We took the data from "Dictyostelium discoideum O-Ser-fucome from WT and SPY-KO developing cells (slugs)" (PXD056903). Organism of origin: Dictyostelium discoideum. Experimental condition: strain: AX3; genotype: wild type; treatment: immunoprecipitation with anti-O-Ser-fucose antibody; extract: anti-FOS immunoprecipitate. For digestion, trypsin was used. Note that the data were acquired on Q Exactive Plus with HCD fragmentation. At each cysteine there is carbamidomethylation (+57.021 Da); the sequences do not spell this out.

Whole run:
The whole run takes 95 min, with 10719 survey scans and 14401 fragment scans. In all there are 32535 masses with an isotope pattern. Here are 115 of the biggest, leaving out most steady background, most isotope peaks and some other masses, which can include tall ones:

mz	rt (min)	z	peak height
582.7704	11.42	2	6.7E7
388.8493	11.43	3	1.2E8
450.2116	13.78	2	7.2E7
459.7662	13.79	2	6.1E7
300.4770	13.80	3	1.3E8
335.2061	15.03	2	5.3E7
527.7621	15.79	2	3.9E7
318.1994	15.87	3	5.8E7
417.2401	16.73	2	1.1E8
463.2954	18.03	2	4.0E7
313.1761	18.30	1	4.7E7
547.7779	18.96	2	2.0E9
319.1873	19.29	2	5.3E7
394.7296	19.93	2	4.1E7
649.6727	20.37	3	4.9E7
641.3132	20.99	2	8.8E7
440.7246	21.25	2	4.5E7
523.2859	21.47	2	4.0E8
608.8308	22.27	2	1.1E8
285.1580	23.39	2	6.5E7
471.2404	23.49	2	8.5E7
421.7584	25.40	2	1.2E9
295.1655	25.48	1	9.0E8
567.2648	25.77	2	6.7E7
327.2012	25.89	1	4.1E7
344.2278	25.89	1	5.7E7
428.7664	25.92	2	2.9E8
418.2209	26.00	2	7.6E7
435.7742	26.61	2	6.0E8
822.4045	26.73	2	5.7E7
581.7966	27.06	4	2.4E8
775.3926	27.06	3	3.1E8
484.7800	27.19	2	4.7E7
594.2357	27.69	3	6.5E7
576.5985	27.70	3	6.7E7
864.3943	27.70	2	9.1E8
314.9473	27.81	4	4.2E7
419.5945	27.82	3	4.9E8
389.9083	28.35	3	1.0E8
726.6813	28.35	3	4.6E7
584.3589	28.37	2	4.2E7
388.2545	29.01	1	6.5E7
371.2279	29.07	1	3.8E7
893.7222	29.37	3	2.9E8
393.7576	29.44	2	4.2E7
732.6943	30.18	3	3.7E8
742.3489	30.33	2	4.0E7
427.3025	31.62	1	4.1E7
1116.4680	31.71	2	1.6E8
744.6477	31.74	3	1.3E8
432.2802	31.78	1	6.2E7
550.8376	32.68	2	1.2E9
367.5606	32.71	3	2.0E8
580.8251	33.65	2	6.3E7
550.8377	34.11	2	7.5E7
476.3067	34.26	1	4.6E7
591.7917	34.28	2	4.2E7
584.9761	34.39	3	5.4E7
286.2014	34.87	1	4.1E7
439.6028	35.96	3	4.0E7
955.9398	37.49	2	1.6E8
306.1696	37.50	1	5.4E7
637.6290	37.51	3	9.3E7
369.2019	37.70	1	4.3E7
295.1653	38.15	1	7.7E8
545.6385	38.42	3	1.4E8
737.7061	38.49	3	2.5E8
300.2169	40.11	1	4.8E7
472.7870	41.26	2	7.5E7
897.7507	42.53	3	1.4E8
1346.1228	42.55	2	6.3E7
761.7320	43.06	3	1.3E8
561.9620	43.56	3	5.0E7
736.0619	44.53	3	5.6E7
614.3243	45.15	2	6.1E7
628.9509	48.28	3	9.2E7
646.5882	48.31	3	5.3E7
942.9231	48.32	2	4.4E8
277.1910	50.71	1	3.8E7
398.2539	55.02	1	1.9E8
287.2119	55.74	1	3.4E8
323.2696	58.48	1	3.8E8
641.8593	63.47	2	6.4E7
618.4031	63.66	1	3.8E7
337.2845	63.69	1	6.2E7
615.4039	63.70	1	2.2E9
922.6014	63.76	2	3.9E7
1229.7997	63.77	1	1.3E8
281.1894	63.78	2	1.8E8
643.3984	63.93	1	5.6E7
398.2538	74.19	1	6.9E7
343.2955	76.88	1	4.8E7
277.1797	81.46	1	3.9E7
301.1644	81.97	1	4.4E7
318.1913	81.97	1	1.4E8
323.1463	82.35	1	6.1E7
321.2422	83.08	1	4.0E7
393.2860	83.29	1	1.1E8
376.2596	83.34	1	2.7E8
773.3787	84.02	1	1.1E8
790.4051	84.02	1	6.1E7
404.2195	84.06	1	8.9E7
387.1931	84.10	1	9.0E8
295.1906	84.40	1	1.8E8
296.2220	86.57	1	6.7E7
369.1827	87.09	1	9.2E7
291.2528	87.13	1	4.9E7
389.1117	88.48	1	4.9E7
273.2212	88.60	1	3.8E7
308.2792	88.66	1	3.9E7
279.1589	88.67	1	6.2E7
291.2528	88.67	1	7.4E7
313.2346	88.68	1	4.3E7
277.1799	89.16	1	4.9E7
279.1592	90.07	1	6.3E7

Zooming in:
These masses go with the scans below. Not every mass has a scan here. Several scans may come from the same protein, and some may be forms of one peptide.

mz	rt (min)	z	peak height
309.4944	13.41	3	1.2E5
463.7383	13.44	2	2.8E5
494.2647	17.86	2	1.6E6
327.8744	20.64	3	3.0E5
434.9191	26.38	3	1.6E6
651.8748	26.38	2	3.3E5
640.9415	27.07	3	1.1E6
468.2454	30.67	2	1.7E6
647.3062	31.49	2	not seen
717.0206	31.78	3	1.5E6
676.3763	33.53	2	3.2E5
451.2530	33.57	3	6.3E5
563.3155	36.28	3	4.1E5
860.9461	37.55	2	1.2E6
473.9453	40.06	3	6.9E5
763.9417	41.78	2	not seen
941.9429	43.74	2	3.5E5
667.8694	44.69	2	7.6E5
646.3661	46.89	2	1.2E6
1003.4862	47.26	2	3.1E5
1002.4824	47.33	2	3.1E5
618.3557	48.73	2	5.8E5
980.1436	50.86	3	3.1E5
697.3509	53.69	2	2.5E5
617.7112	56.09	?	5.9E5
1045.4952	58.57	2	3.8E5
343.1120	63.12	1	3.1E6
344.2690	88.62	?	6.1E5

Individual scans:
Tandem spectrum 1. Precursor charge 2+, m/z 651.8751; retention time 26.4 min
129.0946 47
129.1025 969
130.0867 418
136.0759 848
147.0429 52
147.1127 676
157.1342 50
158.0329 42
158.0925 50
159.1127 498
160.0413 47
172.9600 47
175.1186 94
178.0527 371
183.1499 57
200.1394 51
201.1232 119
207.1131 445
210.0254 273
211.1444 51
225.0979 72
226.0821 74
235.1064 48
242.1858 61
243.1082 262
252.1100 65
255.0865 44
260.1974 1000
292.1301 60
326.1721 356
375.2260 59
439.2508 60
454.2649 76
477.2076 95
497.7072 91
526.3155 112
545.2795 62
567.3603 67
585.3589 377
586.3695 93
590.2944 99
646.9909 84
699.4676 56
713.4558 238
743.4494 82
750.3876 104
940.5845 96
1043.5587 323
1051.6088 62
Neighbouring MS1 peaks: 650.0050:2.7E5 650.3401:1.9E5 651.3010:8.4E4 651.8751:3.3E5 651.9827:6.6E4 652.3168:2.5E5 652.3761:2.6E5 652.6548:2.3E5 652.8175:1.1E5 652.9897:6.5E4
Putative IDs:
1. AYQNIKPIDIK 99%
Source protein: GTP-binding nuclear protein Ran (ranB, Q554Y4)
Ions assigned: y1-H2O = 129.1025, y1-NH3 = 130.0867, imm. Y = 136.0759, y1 = 147.1127, int PI-CO = 183.1499, a2 = 207.1131, int PI = 211.1444, b2 = 235.1064, y2-H2O = 242.1858, int QN = 243.1082, y2 = 260.1974, int YQ = 292.1301, int PID = 326.1721, y3 = 375.2260, int KPID = 454.2649, b4 = 477.2076, y9-NH3++ = 526.3155, y5-H2O = 567.3603, y5 = 585.3589, b5 = 590.2944, y6 = 713.4558, y8 = 940.5845, b9 = 1043.5587, y9-NH3 = 1051.6088

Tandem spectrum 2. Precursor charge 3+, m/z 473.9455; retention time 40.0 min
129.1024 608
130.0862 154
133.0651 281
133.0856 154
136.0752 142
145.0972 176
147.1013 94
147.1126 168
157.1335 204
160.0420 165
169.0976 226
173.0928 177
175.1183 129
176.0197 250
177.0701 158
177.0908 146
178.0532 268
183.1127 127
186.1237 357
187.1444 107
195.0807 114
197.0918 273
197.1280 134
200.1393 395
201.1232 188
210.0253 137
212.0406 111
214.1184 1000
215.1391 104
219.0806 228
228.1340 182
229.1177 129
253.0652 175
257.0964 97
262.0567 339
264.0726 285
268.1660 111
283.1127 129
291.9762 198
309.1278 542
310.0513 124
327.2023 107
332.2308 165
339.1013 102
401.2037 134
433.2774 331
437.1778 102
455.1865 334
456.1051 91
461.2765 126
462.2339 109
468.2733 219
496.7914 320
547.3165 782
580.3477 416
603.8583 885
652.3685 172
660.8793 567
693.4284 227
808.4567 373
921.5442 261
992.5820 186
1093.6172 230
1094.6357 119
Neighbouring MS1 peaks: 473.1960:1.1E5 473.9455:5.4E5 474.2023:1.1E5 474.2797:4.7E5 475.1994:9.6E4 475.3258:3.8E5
Putative IDs:
1. VNITAIDIFTGKK 99%
Source protein: Eukaryotic translation initiation factor 5A (eif5a, P13651)
Ions assigned: y1-H2O = 129.1024, y1-NH3 = 130.0862, int TA-CO = 145.0972, y1 = 147.1126, int TA = 173.0928, a2 = 186.1237, int IT-CO = 187.1444, b2-NH3 = 197.0918, int IT-H2O = 197.1280, int NI-CO = 200.1393, int ID-CO = 201.1232, b2 = 214.1184, int IT = 215.1391, int NI = 228.1340, int ID = 229.1177, b3 = 327.2023, y3 = 332.2308, int TAID = 401.2037, y4 = 433.2774, y8++ = 461.2765, precursor-NH3+++ = 468.2733, y9++ = 496.7914, y10++ = 547.3165, y5 = 580.3477, y11++ = 603.8583, y12-NH3++ = 652.3685, y12++ = 660.8793, y6 = 693.4284, y7 = 808.4567, y8 = 921.5442, y9 = 992.5820, y10 = 1093.6172

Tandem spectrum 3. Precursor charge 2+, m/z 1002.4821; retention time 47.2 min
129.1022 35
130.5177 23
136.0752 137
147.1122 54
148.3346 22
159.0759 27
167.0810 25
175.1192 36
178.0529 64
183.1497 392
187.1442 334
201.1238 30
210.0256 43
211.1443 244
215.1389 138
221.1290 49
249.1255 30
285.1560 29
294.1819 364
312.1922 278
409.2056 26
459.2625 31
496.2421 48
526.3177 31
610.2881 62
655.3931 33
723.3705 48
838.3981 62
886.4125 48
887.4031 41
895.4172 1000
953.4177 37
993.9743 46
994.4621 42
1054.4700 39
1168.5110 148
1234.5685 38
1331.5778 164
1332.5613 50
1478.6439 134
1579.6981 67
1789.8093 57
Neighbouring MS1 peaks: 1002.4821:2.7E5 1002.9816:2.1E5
Putative IDs:
1. TIPLTFYNTDDLNSDFK 99%
Source protein: GTP-binding nuclear protein Ran (ranB, Q554Y4)
Ions assigned: y1-H2O = 129.1022, imm. Y = 136.0752, y1 = 147.1122, int IP-CO = 183.1497, a2 = 187.1442, int IP = 211.1443, b2 = 215.1389, int TF-CO = 221.1290, int TF = 249.1255, y2 = 294.1819, b3 = 312.1922, y3 = 409.2056, int PLTF = 459.2625, y4 = 496.2421, b5 = 526.3177, y5 = 610.2881, b6-H2O = 655.3931, y6 = 723.3705, y7 = 838.3981, y15-H2O++ = 886.4125, y15++ = 895.4172, y8 = 953.4177, precursor-NH3++ = 993.9743, y9 = 1054.4700, y10 = 1168.5110, y11 = 1331.5778, y12 = 1478.6439, y13 = 1579.6981, y15 = 1789.8093

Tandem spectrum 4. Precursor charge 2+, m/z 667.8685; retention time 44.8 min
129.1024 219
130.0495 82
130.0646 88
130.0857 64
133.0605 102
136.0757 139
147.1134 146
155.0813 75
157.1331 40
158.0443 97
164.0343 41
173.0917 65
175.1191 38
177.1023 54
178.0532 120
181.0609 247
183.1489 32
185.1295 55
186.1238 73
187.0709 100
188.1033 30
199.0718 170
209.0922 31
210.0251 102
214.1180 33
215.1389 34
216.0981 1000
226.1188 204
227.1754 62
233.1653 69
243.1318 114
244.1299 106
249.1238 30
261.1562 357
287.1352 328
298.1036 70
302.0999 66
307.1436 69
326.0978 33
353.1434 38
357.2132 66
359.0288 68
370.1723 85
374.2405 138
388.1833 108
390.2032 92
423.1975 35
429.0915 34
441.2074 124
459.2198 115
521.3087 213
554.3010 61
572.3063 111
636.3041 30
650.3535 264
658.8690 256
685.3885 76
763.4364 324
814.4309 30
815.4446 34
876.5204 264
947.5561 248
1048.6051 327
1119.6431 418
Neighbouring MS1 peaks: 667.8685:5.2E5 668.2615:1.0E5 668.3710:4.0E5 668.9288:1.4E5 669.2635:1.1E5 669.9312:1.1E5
Putative IDs:
1. SQATAILEFINK 99%
Source protein: Mitochondrial genome maintenance protein mgm101 homolog (mgm101, Q8MYF0)
Ions assigned: y1-H2O = 129.1024, y1-NH3 = 130.0857, y1 = 147.1134, int AT-H2O = 155.0813, int AI-CO = 157.1331, int AT = 173.0917, int AI = 185.1295, a2 = 188.1033, b2-NH3 = 199.0718, b2 = 216.0981, int IL = 227.1754, y2-NH3 = 244.1299, y2 = 261.1562, b3 = 287.1352, y3-NH3 = 357.2132, b4-H2O = 370.1723, y3 = 374.2405, b4 = 388.1833, int LEF = 390.2032, b5-H2O = 441.2074, b5 = 459.2198, y4 = 521.3087, b6 = 572.3063, y5 = 650.3535, precursor-H2O++ = 658.8690, b7 = 685.3885, y6 = 763.4364, b8 = 814.4309, y7 = 876.5204, y8 = 947.5561, y9 = 1048.6051, y10 = 1119.6431

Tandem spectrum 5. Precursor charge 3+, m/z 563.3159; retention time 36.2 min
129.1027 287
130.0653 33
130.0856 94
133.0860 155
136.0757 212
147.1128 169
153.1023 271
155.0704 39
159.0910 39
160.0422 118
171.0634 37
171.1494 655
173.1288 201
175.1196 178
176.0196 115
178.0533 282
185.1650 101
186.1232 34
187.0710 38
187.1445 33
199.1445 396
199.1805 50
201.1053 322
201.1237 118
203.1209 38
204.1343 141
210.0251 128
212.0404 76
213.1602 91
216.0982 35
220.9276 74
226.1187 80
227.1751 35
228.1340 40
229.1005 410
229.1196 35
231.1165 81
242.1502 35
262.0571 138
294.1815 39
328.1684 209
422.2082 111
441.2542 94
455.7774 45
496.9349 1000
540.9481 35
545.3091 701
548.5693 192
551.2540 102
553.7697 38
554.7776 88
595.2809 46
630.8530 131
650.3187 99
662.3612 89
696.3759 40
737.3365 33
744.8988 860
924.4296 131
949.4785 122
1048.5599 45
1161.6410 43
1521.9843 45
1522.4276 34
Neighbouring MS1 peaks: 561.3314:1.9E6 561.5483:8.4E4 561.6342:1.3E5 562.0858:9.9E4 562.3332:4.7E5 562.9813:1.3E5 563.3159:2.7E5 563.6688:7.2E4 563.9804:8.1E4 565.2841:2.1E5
Putative IDs:
1. VVPMVLVGNKVESMGK via the M+1 peak 99%
Source protein: GTP-binding nuclear protein Ran (ranB, Q554Y4)
Ions assigned: y1-H2O = 129.1027, y1-NH3 = 130.0856, y1 = 147.1128, a2 = 171.1494, y2-H2O = 186.1232, b2 = 199.1445, y2 = 204.1343, int VPM = 328.1684, y4 = 422.2082, int PMVL = 441.2542, y14+++ = 496.9349, y5 = 551.2540, y12++ = 630.8530, y6 = 650.3187, y13++ = 696.3759, y14++ = 744.8988, y9 = 949.4785, y11 = 1161.6410

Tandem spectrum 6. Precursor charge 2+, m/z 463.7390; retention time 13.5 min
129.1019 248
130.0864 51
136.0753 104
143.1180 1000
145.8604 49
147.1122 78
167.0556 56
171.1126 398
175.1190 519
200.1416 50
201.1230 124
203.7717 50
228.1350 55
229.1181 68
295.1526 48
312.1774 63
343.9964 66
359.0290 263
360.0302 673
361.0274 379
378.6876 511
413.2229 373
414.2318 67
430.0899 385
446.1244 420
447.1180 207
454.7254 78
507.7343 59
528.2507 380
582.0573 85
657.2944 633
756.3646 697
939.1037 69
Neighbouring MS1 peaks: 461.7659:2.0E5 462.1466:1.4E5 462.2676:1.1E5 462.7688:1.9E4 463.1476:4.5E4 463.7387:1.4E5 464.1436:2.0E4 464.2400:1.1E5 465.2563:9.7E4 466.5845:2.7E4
Putative IDs:
1. GIVEDTHR 99%
Source protein: cAMP-regulated D2 protein (D2, P18142)
Ions assigned: a2 = 143.1180, b2 = 171.1126, y1 = 175.1190, int VE-CO = 201.1230, int VE = 229.1181, y2-NH3 = 295.1526, y2 = 312.1774, y6++ = 378.6876, y3 = 413.2229, y4 = 528.2507, y5 = 657.2944, y6 = 756.3646

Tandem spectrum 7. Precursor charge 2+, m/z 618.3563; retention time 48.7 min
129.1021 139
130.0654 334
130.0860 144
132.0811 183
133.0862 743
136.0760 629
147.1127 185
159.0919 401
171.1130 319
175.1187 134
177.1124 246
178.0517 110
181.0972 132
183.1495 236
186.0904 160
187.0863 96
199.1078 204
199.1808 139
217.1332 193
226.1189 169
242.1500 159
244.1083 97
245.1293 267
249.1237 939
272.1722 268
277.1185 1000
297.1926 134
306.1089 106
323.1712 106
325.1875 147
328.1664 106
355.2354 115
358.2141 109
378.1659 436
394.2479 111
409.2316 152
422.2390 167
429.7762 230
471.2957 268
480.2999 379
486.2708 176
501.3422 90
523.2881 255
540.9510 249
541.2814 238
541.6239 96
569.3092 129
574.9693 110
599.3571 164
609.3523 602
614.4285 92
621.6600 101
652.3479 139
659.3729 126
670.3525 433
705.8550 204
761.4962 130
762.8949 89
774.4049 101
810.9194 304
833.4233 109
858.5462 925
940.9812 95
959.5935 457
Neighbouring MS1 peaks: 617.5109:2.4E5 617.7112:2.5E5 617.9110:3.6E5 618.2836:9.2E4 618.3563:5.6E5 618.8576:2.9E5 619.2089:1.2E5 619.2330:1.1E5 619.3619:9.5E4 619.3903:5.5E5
Putative IDs:
1. FETPFIQLIK 99%
Source protein: GTP-binding nuclear protein Ran (ranB, Q554Y4)
Ions assigned: y1-H2O = 129.1021, y1-NH3 = 130.0860, y1 = 147.1127, a2 = 249.1237, b2 = 277.1185, int IQL = 355.2354, int PFI = 358.2141, b3 = 378.1659, y7++ = 429.7762, y8-H2O++ = 471.2957, y8++ = 480.2999, int PFIQ = 486.2708, y4 = 501.3422, int PFIQL = 599.3571, precursor-H2O++ = 609.3523, y5 = 614.4285, y6 = 761.4962, y7 = 858.5462, y8 = 959.5935

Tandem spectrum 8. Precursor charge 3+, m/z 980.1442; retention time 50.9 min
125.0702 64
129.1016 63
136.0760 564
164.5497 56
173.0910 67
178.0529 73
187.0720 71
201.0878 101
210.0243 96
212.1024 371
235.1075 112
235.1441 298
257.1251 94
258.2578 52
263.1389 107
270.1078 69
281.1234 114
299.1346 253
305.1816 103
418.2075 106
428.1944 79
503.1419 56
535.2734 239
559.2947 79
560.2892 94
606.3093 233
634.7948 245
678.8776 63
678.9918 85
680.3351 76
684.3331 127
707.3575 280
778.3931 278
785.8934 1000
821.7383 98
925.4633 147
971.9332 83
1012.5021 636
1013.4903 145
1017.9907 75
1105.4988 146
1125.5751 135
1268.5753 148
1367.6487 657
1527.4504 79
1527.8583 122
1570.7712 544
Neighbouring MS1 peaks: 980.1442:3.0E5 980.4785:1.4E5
Putative IDs:
1. YVAESIGEQQYVPNSFISFATATESAK via the M+1 peak 99%
Source protein: Mitochondrial genome maintenance protein mgm101 homolog (mgm101, Q8MYF0)
Ions assigned: y1-H2O = 129.1016, imm. Y = 136.0760, int AT = 173.0910, int GE = 187.0720, int AE = 201.0878, int PN = 212.1024, int SF = 235.1075, a2 = 235.1441, int QQ = 257.1251, b2 = 263.1389, int PNS-H2O = 281.1234, int PNS = 299.1346, y3 = 305.1816, y5 = 535.2734, y6 = 606.3093, y13++ = 680.3351, y7 = 707.3575, y8 = 778.3931, y15++ = 785.8934, y9 = 925.4633, y10 = 1012.5021, y11 = 1125.5751, b11 = 1268.5753, b12 = 1367.6487, y15 = 1570.7712

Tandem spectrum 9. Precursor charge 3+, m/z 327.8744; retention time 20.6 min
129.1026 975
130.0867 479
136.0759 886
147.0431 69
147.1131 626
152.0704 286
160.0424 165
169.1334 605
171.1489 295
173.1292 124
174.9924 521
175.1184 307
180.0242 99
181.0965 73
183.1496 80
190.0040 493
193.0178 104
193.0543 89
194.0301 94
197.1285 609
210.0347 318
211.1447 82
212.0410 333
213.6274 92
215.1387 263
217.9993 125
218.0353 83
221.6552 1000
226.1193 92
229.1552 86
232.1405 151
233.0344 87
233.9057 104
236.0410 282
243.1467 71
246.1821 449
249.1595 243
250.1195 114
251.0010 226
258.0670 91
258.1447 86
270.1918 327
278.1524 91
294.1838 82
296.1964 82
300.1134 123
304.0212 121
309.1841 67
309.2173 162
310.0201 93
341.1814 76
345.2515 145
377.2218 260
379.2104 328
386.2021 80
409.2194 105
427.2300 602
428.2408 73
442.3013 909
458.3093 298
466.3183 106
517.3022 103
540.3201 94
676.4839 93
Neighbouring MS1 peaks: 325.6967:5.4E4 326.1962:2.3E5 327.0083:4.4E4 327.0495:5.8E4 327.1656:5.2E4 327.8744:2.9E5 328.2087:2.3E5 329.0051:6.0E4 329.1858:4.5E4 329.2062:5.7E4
Putative IDs:
1. NKPSLPVVK 95%
Source protein: GTP-binding nuclear protein Ran (ranB, Q554Y4)
Ions assigned: y1-H2O = 129.1026, y1-NH3 = 130.0867, y1 = 147.1131, y3++ = 173.1292, y4++ = 221.6552, b2-NH3 = 226.1193, y2-NH3 = 229.1552, b2 = 243.1467, y2 = 246.1821, int PVV = 296.1964, y3 = 345.2515, b4-H2O = 409.2194, b4 = 427.2300, y4 = 442.3013, b5 = 540.3201

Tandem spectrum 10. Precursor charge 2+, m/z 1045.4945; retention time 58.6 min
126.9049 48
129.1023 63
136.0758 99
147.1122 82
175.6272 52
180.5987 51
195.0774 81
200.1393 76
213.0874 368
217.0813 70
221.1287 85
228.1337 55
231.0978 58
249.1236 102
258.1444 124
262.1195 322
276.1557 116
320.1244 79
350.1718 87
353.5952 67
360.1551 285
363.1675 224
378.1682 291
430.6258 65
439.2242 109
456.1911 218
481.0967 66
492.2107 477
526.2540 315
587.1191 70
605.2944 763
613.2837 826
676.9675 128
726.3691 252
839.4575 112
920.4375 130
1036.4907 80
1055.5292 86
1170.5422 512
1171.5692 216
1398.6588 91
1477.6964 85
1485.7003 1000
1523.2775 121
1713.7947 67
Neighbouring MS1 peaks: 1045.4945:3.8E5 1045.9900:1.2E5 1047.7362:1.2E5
Putative IDs:
1. (ac)-STFNISDIDSELLSSYEK 99%
Source protein: GTP-binding nuclear protein Ran (ranB, Q554Y4)
Ions assigned: y1-H2O = 129.1023, imm. Y = 136.0758, y1 = 147.1122, int NI-CO = 200.1393, b2-H2O = 213.0874, int SE = 217.0813, int TF-CO = 221.1287, int NI = 228.1337, b2 = 231.0978, int TF = 249.1236, y2-H2O = 258.1444, int FN = 262.1195, y2 = 276.1557, a3 = 350.1718, b3-H2O = 360.1551, int TFN = 363.1675, b3 = 378.1682, y3 = 439.2242, b4 = 492.2107, y4 = 526.2540, b5 = 605.2944, y5 = 613.2837, y6 = 726.3691, y7 = 839.4575, b8 = 920.4375, precursor-H2O++ = 1036.4907, y9 = 1055.5292, y12 = 1398.6588, b13 = 1477.6964, y13 = 1485.7003

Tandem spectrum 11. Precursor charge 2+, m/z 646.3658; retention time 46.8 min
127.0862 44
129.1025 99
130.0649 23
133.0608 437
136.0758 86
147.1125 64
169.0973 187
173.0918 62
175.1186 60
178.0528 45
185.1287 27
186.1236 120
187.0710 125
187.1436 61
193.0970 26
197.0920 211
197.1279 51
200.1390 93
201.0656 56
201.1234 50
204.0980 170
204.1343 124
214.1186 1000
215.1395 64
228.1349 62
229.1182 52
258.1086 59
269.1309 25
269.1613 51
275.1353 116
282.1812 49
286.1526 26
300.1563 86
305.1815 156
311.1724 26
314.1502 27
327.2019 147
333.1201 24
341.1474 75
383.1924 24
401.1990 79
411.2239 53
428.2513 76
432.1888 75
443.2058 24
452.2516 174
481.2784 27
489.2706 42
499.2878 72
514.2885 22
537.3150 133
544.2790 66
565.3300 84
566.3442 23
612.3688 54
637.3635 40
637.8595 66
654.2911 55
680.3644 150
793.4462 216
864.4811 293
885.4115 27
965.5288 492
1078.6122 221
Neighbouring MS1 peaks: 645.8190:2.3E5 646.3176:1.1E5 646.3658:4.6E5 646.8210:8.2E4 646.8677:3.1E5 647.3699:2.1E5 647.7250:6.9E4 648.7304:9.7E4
Relative to scan 2, the neutral mass is about 128.10 Da lighter. The peaks in common include that scan's b2, b3 and y1. Shifted by that mass: that scan's y3 to 204.1343 (y2 here), y4 to 305.1815 (y3 here), y5 to 452.2516 (y4 here), y6 to 565.3300 (y5 here), y7 to 680.3644 (y6 here).
Putative IDs:
1. VNITAIDIFTGK 99%
Source protein: Eukaryotic translation initiation factor 5A (eif5a, P13651)
Ions assigned: y1-H2O = 129.1025, y1 = 147.1125, int TA = 173.0918, int AI = 185.1287, a2 = 186.1236, int IT-CO = 187.1436, b2-NH3 = 197.0920, int IT-H2O = 197.1279, int NI-CO = 200.1390, int ID-CO = 201.1234, y2 = 204.1343, b2 = 214.1186, int IT = 215.1395, int NI = 228.1349, int ID = 229.1182, int AID = 300.1563, y3 = 305.1815, b3 = 327.2019, b4-NH3 = 411.2239, b4 = 428.2513, y4 = 452.2516, b5-H2O = 481.2784, int IDIF = 489.2706, b5 = 499.2878, y5 = 565.3300, b6 = 612.3688, precursor-H2O++ = 637.3635, y6 = 680.3644, y7 = 793.4462, y8 = 864.4811, y9 = 965.5288, y10 = 1078.6122

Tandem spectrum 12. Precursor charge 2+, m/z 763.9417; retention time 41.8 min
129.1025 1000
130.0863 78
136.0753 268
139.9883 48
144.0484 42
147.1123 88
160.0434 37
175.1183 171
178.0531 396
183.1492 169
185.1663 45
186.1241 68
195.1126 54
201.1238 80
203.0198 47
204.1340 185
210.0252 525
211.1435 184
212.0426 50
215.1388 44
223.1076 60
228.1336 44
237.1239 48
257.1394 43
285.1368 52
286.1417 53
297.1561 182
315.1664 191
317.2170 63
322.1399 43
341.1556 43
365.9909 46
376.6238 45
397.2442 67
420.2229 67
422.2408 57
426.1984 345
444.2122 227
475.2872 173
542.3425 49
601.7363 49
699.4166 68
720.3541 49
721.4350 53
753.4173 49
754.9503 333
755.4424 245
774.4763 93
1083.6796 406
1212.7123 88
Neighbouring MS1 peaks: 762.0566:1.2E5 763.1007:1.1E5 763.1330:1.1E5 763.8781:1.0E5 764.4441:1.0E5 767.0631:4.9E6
Putative IDs:
1. EGKEPLVSVISALGK 99%
Source protein: Eukaryotic translation initiation factor 5A (eif5a, P13651)
Ions assigned: y1-H2O = 129.1025, y1-NH3 = 130.0863, y1 = 147.1123, int PL-CO = 183.1492, y2-H2O = 186.1241, int IS = 201.1238, y2 = 204.1340, int PL = 211.1435, b3-H2O = 297.1561, b3 = 315.1664, y3 = 317.2170, int PLVS = 397.2442, b4-H2O = 426.1984, b4 = 444.2122, y5 = 475.2872, y11++ = 542.3425, y14++ = 699.4166, b7 = 753.4173, precursor-H2O++ = 754.9503, precursor-NH3++ = 755.4424, y8 = 774.4763, y11 = 1083.6796, y12 = 1212.7123

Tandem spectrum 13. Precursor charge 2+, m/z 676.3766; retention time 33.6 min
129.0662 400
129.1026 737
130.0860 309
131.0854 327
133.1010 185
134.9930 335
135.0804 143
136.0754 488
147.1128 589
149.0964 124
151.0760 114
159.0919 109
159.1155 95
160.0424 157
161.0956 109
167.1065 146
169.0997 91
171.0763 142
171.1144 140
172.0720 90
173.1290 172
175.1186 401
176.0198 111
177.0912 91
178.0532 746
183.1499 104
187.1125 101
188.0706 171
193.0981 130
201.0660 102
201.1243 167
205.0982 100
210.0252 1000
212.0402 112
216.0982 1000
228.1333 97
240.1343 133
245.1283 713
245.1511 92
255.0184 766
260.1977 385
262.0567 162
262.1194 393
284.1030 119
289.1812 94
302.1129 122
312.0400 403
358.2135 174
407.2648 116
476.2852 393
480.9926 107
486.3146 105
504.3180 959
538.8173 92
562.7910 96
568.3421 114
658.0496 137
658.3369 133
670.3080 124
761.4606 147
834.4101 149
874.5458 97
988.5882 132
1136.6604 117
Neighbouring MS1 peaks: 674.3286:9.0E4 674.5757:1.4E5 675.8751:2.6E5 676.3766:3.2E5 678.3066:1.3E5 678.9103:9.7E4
Putative IDs:
1. TNFNLEKPFLK via the M+1 peak 99%
Source protein: GTP-binding nuclear protein Ran (ranB, Q554Y4)
Ions assigned: y1-H2O = 129.1026, y1-NH3 = 130.0860, y1 = 147.1128, b2 = 216.0982, y2 = 260.1977, int PFL = 358.2135, y3 = 407.2648, y4 = 504.3180, y6 = 761.4606, y7 = 874.5458, y8 = 988.5882

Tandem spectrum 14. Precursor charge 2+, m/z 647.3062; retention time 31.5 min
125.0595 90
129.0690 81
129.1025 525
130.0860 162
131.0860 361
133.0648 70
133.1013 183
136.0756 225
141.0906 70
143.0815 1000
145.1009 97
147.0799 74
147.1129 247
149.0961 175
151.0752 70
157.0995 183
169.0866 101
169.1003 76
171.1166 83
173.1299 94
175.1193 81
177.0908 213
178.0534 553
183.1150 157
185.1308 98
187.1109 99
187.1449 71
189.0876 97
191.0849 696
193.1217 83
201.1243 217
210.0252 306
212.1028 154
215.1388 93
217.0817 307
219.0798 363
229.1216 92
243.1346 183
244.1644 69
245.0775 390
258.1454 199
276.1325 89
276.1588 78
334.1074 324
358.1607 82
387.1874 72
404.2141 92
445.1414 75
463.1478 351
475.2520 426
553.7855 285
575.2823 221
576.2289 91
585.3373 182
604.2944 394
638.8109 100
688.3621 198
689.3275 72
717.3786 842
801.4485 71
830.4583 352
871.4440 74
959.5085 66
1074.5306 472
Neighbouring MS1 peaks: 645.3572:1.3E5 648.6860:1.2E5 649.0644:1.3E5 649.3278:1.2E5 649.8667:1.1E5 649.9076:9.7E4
Putative IDs:
1. SMDEILEAQEK via the M+1 peak 99%
Source protein: a variant or close relative of cAMP-regulated D2 protein (D2, P18142)
Ions assigned: y1-H2O = 129.1025, y1-NH3 = 130.0860, y1 = 147.1129, a2 = 191.0849, b2 = 219.0798, y2-H2O = 258.1454, y2 = 276.1588, b3 = 334.1074, int DEI = 358.1607, y3-NH3 = 387.1874, y3 = 404.2141, b4-H2O = 445.1414, b4 = 463.1478, y4 = 475.2520, b5 = 576.2289, y5 = 604.2944, y6 = 717.3786, y7 = 830.4583, y8 = 959.5085, y9 = 1074.5306

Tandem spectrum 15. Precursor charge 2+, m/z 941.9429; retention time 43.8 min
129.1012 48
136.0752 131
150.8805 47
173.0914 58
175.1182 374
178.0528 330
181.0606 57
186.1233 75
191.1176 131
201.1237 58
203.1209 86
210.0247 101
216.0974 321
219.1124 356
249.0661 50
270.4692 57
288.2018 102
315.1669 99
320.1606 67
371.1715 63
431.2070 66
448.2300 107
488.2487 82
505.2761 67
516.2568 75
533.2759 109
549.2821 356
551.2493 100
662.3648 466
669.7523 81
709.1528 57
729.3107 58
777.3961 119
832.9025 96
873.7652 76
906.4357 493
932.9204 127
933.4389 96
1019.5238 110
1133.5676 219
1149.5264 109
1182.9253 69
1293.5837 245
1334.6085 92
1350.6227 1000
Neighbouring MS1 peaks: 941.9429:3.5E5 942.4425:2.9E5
Putative IDs:
1. FATNVGCNIEDLTCLR 99%
Source protein: cAMP-regulated D2 protein (D2, P18142)
Ions assigned: int AT = 173.0914, y1 = 175.1182, a2 = 191.1176, int TN = 216.0974, b2 = 219.1124, y2 = 288.2018, int TNV = 315.1669, b3 = 320.1606, y3-NH3 = 431.2070, y3 = 448.2300, a5 = 505.2761, b5 = 533.2759, y4 = 549.2821, y5 = 662.3648, y6 = 777.3961, y14++ = 832.9025, y7 = 906.4357, precursor-H2O++ = 932.9204, precursor-NH3++ = 933.4389, y8 = 1019.5238, y9 = 1133.5676, y10 = 1293.5837, b12 = 1334.6085, y11 = 1350.6227

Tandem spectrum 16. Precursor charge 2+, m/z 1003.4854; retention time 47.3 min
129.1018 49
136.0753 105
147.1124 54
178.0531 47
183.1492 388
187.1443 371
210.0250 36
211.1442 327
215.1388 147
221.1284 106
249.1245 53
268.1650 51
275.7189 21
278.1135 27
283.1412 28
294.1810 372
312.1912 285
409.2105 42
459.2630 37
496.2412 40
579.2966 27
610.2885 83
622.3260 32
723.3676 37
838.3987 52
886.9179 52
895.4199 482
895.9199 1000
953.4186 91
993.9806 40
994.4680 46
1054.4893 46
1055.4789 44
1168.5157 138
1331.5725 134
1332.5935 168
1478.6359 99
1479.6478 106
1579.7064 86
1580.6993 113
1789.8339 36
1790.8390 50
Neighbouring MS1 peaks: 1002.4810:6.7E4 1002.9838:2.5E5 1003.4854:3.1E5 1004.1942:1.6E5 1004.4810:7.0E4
Putative IDs:
1. TIPLTFYNTDDLNSDFK via the M+2 peak 99%
Source protein: GTP-binding nuclear protein Ran (ranB, Q554Y4)
Ions assigned: y1-H2O = 129.1018, imm. Y = 136.0753, y1 = 147.1124, int IP-CO = 183.1492, a2 = 187.1443, int IP = 211.1442, b2 = 215.1388, int TF-CO = 221.1284, int TF = 249.1245, int YN = 278.1135, y2 = 294.1810, b3 = 312.1912, y3 = 409.2105, int PLTF = 459.2630, y4 = 496.2412, y5 = 610.2885, int PLTFY = 622.3260, y6 = 723.3676, y7 = 838.3987, y15-NH3++ = 886.9179, y15++ = 895.4199, y15++ iso1 = 895.9199, y8 = 953.4186, precursor-NH3++ = 993.9806, y9 = 1054.4893, y10 = 1168.5157, y11 = 1331.5725, y12 = 1478.6359, y12 iso1 = 1479.6478, y13 = 1579.7064, y13 iso1 = 1580.6993, y15 = 1789.8339, y15 iso1 = 1790.8390

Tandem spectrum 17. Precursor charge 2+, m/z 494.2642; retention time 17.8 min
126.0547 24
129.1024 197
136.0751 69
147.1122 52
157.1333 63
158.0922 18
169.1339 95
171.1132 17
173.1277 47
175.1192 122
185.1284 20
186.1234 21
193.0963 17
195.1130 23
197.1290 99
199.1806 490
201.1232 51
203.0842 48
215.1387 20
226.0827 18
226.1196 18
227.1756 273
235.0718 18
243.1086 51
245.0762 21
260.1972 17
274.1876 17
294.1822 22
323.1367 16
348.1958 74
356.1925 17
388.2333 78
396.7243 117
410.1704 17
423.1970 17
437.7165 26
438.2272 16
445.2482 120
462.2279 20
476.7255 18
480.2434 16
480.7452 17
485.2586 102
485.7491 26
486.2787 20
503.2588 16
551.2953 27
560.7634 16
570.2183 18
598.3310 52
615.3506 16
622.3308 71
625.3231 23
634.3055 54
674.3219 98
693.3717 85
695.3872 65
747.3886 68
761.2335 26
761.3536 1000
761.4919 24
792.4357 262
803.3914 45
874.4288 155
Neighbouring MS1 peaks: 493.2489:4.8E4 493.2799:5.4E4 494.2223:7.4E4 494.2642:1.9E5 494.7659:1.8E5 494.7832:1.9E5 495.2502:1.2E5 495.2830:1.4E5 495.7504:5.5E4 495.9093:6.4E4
Putative IDs:
1. ILSGNDNVR 99%
Source protein: GTP-binding nuclear protein Ran (ranB, Q554Y4)
Ions assigned: y1-NH3 = 158.0922, int LS-CO = 173.1277, y1 = 175.1192, a2 = 199.1806, int LS = 201.1232, b2 = 227.1756, y2 = 274.1876, y3 = 388.2333, precursor-H2O++ = 485.2586, precursor-NH3++ = 485.7491, y4 = 503.2588, y6 = 674.3219, y7 = 761.3536

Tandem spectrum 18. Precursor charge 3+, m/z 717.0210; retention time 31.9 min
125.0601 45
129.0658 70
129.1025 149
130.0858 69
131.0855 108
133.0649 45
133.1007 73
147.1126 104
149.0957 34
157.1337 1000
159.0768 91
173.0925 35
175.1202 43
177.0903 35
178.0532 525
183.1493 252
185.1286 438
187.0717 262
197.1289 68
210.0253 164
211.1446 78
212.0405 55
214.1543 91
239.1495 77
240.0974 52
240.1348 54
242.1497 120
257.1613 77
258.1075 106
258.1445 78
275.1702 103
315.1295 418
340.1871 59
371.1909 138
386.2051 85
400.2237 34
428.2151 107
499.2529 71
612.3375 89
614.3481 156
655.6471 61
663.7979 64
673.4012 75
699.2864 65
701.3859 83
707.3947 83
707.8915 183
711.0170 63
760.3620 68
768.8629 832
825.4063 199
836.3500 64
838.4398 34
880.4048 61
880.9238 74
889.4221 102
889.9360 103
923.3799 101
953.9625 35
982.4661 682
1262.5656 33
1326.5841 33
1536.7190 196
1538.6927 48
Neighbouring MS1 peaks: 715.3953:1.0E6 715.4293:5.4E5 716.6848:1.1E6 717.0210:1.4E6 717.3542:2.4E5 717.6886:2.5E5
Putative IDs:
1. AIGEQIPIEDEDHSPIEQK via the M+1 peak 99%
Source protein: GTP-binding nuclear protein Ran (ranB, Q554Y4)
Ions assigned: y1-H2O = 129.1025, y1-NH3 = 130.0858, y1 = 147.1126, a2 = 157.1337, int GE-CO = 159.0768, int IP-CO = 183.1493, b2 = 185.1286, int GE = 187.0717, int IP = 211.1446, a3 = 214.1543, int EQ-H2O = 240.0974, b3 = 242.1497, y2-H2O = 257.1613, int EQ = 258.1075, y2-NH3 = 258.1445, y2 = 275.1702, int GEQ = 315.1295, int PIE = 340.1871, b4 = 371.1909, y3-H2O = 386.2051, int IGEQ = 428.2151, b5 = 499.2529, b6 = 612.3375, y5 = 614.3481, y11++ = 663.7979, int PIEDED = 699.2864, y6 = 701.3859, precursor-NH3+++ = 711.0170, y13-NH3++ = 760.3620, y13++ = 768.8629, y14++ = 825.4063, y7 = 838.4398, y15-NH3++ = 880.9238, y15++ = 889.4221, y16++ = 953.9625, y17++ = 982.4661, y11 = 1326.5841, y13 = 1536.7190

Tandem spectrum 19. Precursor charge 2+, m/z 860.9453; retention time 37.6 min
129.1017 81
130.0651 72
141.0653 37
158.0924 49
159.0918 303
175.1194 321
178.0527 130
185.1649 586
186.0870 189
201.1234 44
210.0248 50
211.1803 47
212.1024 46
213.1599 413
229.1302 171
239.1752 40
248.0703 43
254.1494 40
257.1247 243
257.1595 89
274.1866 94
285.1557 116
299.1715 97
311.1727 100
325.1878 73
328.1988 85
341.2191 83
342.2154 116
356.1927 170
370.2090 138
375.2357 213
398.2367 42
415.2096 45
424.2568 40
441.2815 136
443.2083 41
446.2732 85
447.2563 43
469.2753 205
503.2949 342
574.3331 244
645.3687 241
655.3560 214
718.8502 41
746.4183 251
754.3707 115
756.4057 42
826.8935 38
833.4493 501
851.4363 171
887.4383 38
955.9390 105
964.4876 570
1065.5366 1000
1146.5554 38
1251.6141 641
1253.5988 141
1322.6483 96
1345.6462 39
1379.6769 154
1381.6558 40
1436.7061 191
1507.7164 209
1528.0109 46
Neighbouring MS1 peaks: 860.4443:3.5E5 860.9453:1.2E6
Putative IDs:
1. VLAGGAWTMSTAAGATVR via the M+1 peak 99%
Source protein: Large ribosomal subunit protein eL43 (rpl37A, Q54UG4)
Ions assigned: y1-NH3 = 158.0924, imm. W = 159.0918, y1 = 175.1194, a2 = 185.1649, int AGG = 186.0870, int TV = 201.1234, b2 = 213.1599, int AGGA = 257.1247, y2-NH3 = 257.1595, y2 = 274.1866, int LAGG = 299.1715, b4 = 341.2191, y3 = 375.2357, b5 = 398.2367, a6 = 441.2815, y4 = 446.2732, b6 = 469.2753, y5 = 503.2949, y6 = 574.3331, y7 = 645.3687, b7 = 655.3560, y15++ = 718.8502, y8 = 746.4183, y16++ = 754.3707, b8 = 756.4057, y9 = 833.4493, precursor-H2O++ = 851.4363, b9 = 887.4383, y10 = 964.4876, y11 = 1065.5366, b12 = 1146.5554, y12 = 1251.6141, y13 = 1322.6483, b15 = 1345.6462, y14 = 1379.6769, y15 = 1436.7061

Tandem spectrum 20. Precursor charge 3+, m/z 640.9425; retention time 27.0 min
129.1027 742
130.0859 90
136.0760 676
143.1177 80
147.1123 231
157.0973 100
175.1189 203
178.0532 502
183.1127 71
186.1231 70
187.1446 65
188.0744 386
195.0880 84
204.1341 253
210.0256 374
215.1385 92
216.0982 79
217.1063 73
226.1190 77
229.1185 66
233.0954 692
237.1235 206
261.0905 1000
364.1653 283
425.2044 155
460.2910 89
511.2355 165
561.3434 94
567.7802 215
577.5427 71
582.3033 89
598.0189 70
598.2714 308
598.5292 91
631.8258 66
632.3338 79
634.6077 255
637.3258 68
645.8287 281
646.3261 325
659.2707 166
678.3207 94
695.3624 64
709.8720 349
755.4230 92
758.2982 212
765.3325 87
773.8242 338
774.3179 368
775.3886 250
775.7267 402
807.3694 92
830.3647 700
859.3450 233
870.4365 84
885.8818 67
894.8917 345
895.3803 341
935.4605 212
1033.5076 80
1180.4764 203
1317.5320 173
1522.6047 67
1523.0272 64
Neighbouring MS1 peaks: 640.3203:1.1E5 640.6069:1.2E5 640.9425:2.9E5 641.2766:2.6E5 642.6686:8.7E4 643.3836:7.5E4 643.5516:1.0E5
Putative IDs:
1. MEITQHGTYTCSFCGK via the M+1 peak 99%
Source protein: Large ribosomal subunit protein eL43 (rpl37A, Q54UG4)
Ions assigned: y1-H2O = 129.1027, y1-NH3 = 130.0859, imm. Y = 136.0760, y1 = 147.1123, y2-H2O = 186.1231, int IT-CO = 187.1446, int HG = 195.0880, y2 = 204.1341, int IT = 215.1385, a2 = 233.0954, b2 = 261.0905, y3 = 364.1653, y4 = 511.2355, y5 = 598.2714, precursor-H2O+++ = 634.6077, y11++ = 659.2707, y6 = 758.2982, y13++ = 773.8242, y14++ = 830.3647, y7 = 859.3450, y15-H2O++ = 885.8818, y15++ = 894.8917, y10 = 1180.4764, y11 = 1317.5320

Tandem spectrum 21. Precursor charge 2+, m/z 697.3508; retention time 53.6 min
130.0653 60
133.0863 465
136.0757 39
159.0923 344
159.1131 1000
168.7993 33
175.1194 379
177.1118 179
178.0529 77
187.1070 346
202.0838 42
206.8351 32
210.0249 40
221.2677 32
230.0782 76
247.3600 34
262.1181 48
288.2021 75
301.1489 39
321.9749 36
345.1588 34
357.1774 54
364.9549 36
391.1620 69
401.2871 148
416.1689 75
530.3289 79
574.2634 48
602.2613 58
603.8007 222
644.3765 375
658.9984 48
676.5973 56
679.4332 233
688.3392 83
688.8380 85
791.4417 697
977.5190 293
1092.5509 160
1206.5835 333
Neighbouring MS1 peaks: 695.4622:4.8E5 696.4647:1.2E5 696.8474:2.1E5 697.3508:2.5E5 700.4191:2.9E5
Putative IDs:
1. SVNDWFNELLR via the M+1 peak 99%
Source protein: GTP-binding nuclear protein Ran (ranB, Q554Y4)
Ions assigned: imm. W = 159.0923, a2 = 159.1131, y1 = 175.1194, b2 = 187.1070, int ND-CO = 202.0838, int ND = 230.0782, int FN = 262.1181, y2 = 288.2021, b3 = 301.1489, int NEL = 357.1774, int FNE = 391.1620, y3 = 401.2871, y4 = 530.3289, a5 = 574.2634, b5 = 602.2613, y9++ = 603.8007, y5 = 644.3765, precursor-NH3++ = 688.3392, precursor-NH3++ iso1 = 688.8380, y6 = 791.4417, y7 = 977.5190, y8 = 1092.5509, y9 = 1206.5835

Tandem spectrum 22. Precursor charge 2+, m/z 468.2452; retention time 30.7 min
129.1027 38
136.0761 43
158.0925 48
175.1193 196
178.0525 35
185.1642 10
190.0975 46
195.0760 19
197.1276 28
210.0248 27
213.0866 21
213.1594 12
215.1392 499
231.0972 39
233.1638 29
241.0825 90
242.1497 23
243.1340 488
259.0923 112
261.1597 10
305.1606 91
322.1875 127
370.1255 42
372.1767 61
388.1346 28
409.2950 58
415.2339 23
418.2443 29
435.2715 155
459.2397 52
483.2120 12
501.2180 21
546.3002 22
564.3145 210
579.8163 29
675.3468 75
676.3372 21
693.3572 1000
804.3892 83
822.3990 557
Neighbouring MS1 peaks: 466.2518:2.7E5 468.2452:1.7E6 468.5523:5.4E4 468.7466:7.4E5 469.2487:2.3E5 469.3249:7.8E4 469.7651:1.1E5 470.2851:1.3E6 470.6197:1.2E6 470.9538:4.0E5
Putative IDs:
1. IEEELFR 99%
Source protein: GTP-binding nuclear protein Ran (ranB, Q554Y4)
Ions assigned: y1-NH3 = 158.0925, y1 = 175.1193, a2 = 215.1392, int EE-CO = 231.0972, int LF-CO = 233.1638, int EE-H2O = 241.0825, b2 = 243.1340, int EE = 259.0923, int LF = 261.1597, y2-NH3 = 305.1606, y2 = 322.1875, int EEE-H2O = 370.1255, b3 = 372.1767, int EEE = 388.1346, y3-NH3 = 418.2443, y3 = 435.2715, precursor-H2O++ = 459.2397, b4-H2O = 483.2120, b4 = 501.2180, y4-H2O = 546.3002, y4 = 564.3145, y5-H2O = 675.3468, y5-NH3 = 676.3372, y5 = 693.3572, y6-H2O = 804.3892, y6 = 822.3990

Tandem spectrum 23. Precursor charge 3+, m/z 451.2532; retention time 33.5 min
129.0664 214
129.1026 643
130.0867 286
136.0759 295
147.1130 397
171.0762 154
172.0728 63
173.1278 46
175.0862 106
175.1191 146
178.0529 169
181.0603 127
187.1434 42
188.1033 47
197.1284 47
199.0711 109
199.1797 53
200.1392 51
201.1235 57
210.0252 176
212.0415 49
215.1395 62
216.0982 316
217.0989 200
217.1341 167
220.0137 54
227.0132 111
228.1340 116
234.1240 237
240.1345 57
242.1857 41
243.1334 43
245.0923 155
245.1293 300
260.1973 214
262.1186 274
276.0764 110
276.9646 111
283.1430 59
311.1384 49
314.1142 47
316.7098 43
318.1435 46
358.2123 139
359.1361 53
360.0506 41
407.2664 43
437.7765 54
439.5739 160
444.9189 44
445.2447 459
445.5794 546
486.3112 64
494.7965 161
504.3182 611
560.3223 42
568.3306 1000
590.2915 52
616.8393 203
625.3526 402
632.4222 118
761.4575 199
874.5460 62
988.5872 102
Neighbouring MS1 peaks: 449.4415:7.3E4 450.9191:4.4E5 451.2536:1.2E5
Putative IDs:
1. TNFNLEKPFLK via the M+1 peak 99%
Source protein: GTP-binding nuclear protein Ran (ranB, Q554Y4)
Ions assigned: y1-H2O = 129.1026, y1-NH3 = 130.0867, y1 = 147.1130, a2 = 188.1033, b2-NH3 = 199.0711, int NL-CO = 200.1392, int LE-CO = 215.1395, b2 = 216.0982, int PF-CO = 217.1341, int NL = 228.1340, int NF-CO = 234.1240, y2-H2O = 242.1857, int LE = 243.1334, int PF = 245.1293, y2 = 260.1973, int NF = 262.1186, y5++ = 316.7098, int PFL = 358.2123, y3 = 407.2664, y7++ = 437.7765, precursor-H2O+++ = 444.9189, precursor-NH3+++ = 445.2447, precursor-NH3+++ iso1 = 445.5794, y4-H2O = 486.3112, y8++ = 494.7965, y4 = 504.3182, y9++ = 568.3306, b5 = 590.2915, y10-NH3++ = 616.8393, y10++ = 625.3526, y6 = 761.4575, y7 = 874.5460, y8 = 988.5872

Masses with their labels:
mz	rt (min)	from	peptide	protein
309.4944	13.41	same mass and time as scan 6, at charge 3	GIVEDTHR	D2
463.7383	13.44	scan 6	GIVEDTHR	D2
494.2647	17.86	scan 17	ILSGNDNVR	ranB
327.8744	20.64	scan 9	NKPSLPVVK	ranB
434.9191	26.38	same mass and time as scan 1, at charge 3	AYQNIKPIDIK	ranB
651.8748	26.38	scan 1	AYQNIKPIDIK	ranB
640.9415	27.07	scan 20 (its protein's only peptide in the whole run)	MEITQHGTYTCSFCGK via the M+1 peak	rpl37A (rests on one peptide)
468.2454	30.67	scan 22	IEEELFR	ranB
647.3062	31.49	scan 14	SMDEILEAQEK via the M+1 peak	a variant or close relative of D2
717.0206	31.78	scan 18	AIGEQIPIEDEDHSPIEQK via the M+1 peak	ranB
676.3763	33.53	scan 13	TNFNLEKPFLK via the M+1 peak	ranB
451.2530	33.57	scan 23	TNFNLEKPFLK via the M+1 peak	ranB
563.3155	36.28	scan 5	VVPMVLVGNKVESMGK via the M+1 peak	ranB
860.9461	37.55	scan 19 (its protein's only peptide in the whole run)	VLAGGAWTMSTAAGATVR via the M+1 peak	rpl37A (rests on one peptide)
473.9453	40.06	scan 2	VNITAIDIFTGKK	eif5a
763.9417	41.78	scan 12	EGKEPLVSVISALGK	eif5a
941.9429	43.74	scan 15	FATNVGCNIEDLTCLR	D2
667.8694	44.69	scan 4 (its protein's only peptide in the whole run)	SQATAILEFINK	mgm101 (rests on one peptide)
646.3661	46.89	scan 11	VNITAIDIFTGK	eif5a
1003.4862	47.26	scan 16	TIPLTFYNTDDLNSDFK via the M+2 peak	ranB
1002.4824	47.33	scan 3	TIPLTFYNTDDLNSDFK	ranB
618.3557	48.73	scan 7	FETPFIQLIK	ranB
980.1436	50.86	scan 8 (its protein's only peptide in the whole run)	YVAESIGEQQYVPNSFISFATATESAK via the M+1 peak	mgm101 (rests on one peptide)
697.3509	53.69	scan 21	SVNDWFNELLR via the M+1 peak	ranB
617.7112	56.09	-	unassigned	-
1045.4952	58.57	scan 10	(ac)-STFNISDIDSELLSSYEK	ranB
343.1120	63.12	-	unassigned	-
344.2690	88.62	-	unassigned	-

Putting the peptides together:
- Scans 1, 3, 5, 7, 9, 10, 13, 16, 17, 18, 21, 22 and 23: 11 peptides of GTP-binding nuclear protein Ran (ranB, Q554Y4). These scans cover residues 2-49, 200-218, 268-274, 497-505, 602-612, 617-632, 656-666 and 732-748 of its 754 residues.
- Scans 2, 11 and 12: 3 peptides of Eukaryotic translation initiation factor 5A (eif5a, P13651). These scans cover residues 61-73 and 134-148 of its 159 residues.
- Scans 4 and 8: 2 peptides of Mitochondrial genome maintenance protein mgm101 homolog (mgm101, Q8MYF0). These scans cover residues 157-183 and 364-375 of its 377 residues.
- Scans 6, 14 and 15: 3 peptides of cAMP-regulated D2 protein (D2, P18142) or of its close relatives.
- Scans 19 and 20: 2 peptides of Large ribosomal subunit protein eL43 (rpl37A, Q54UG4). These scans cover residues 29-44 and 63-80 of its 91 residues.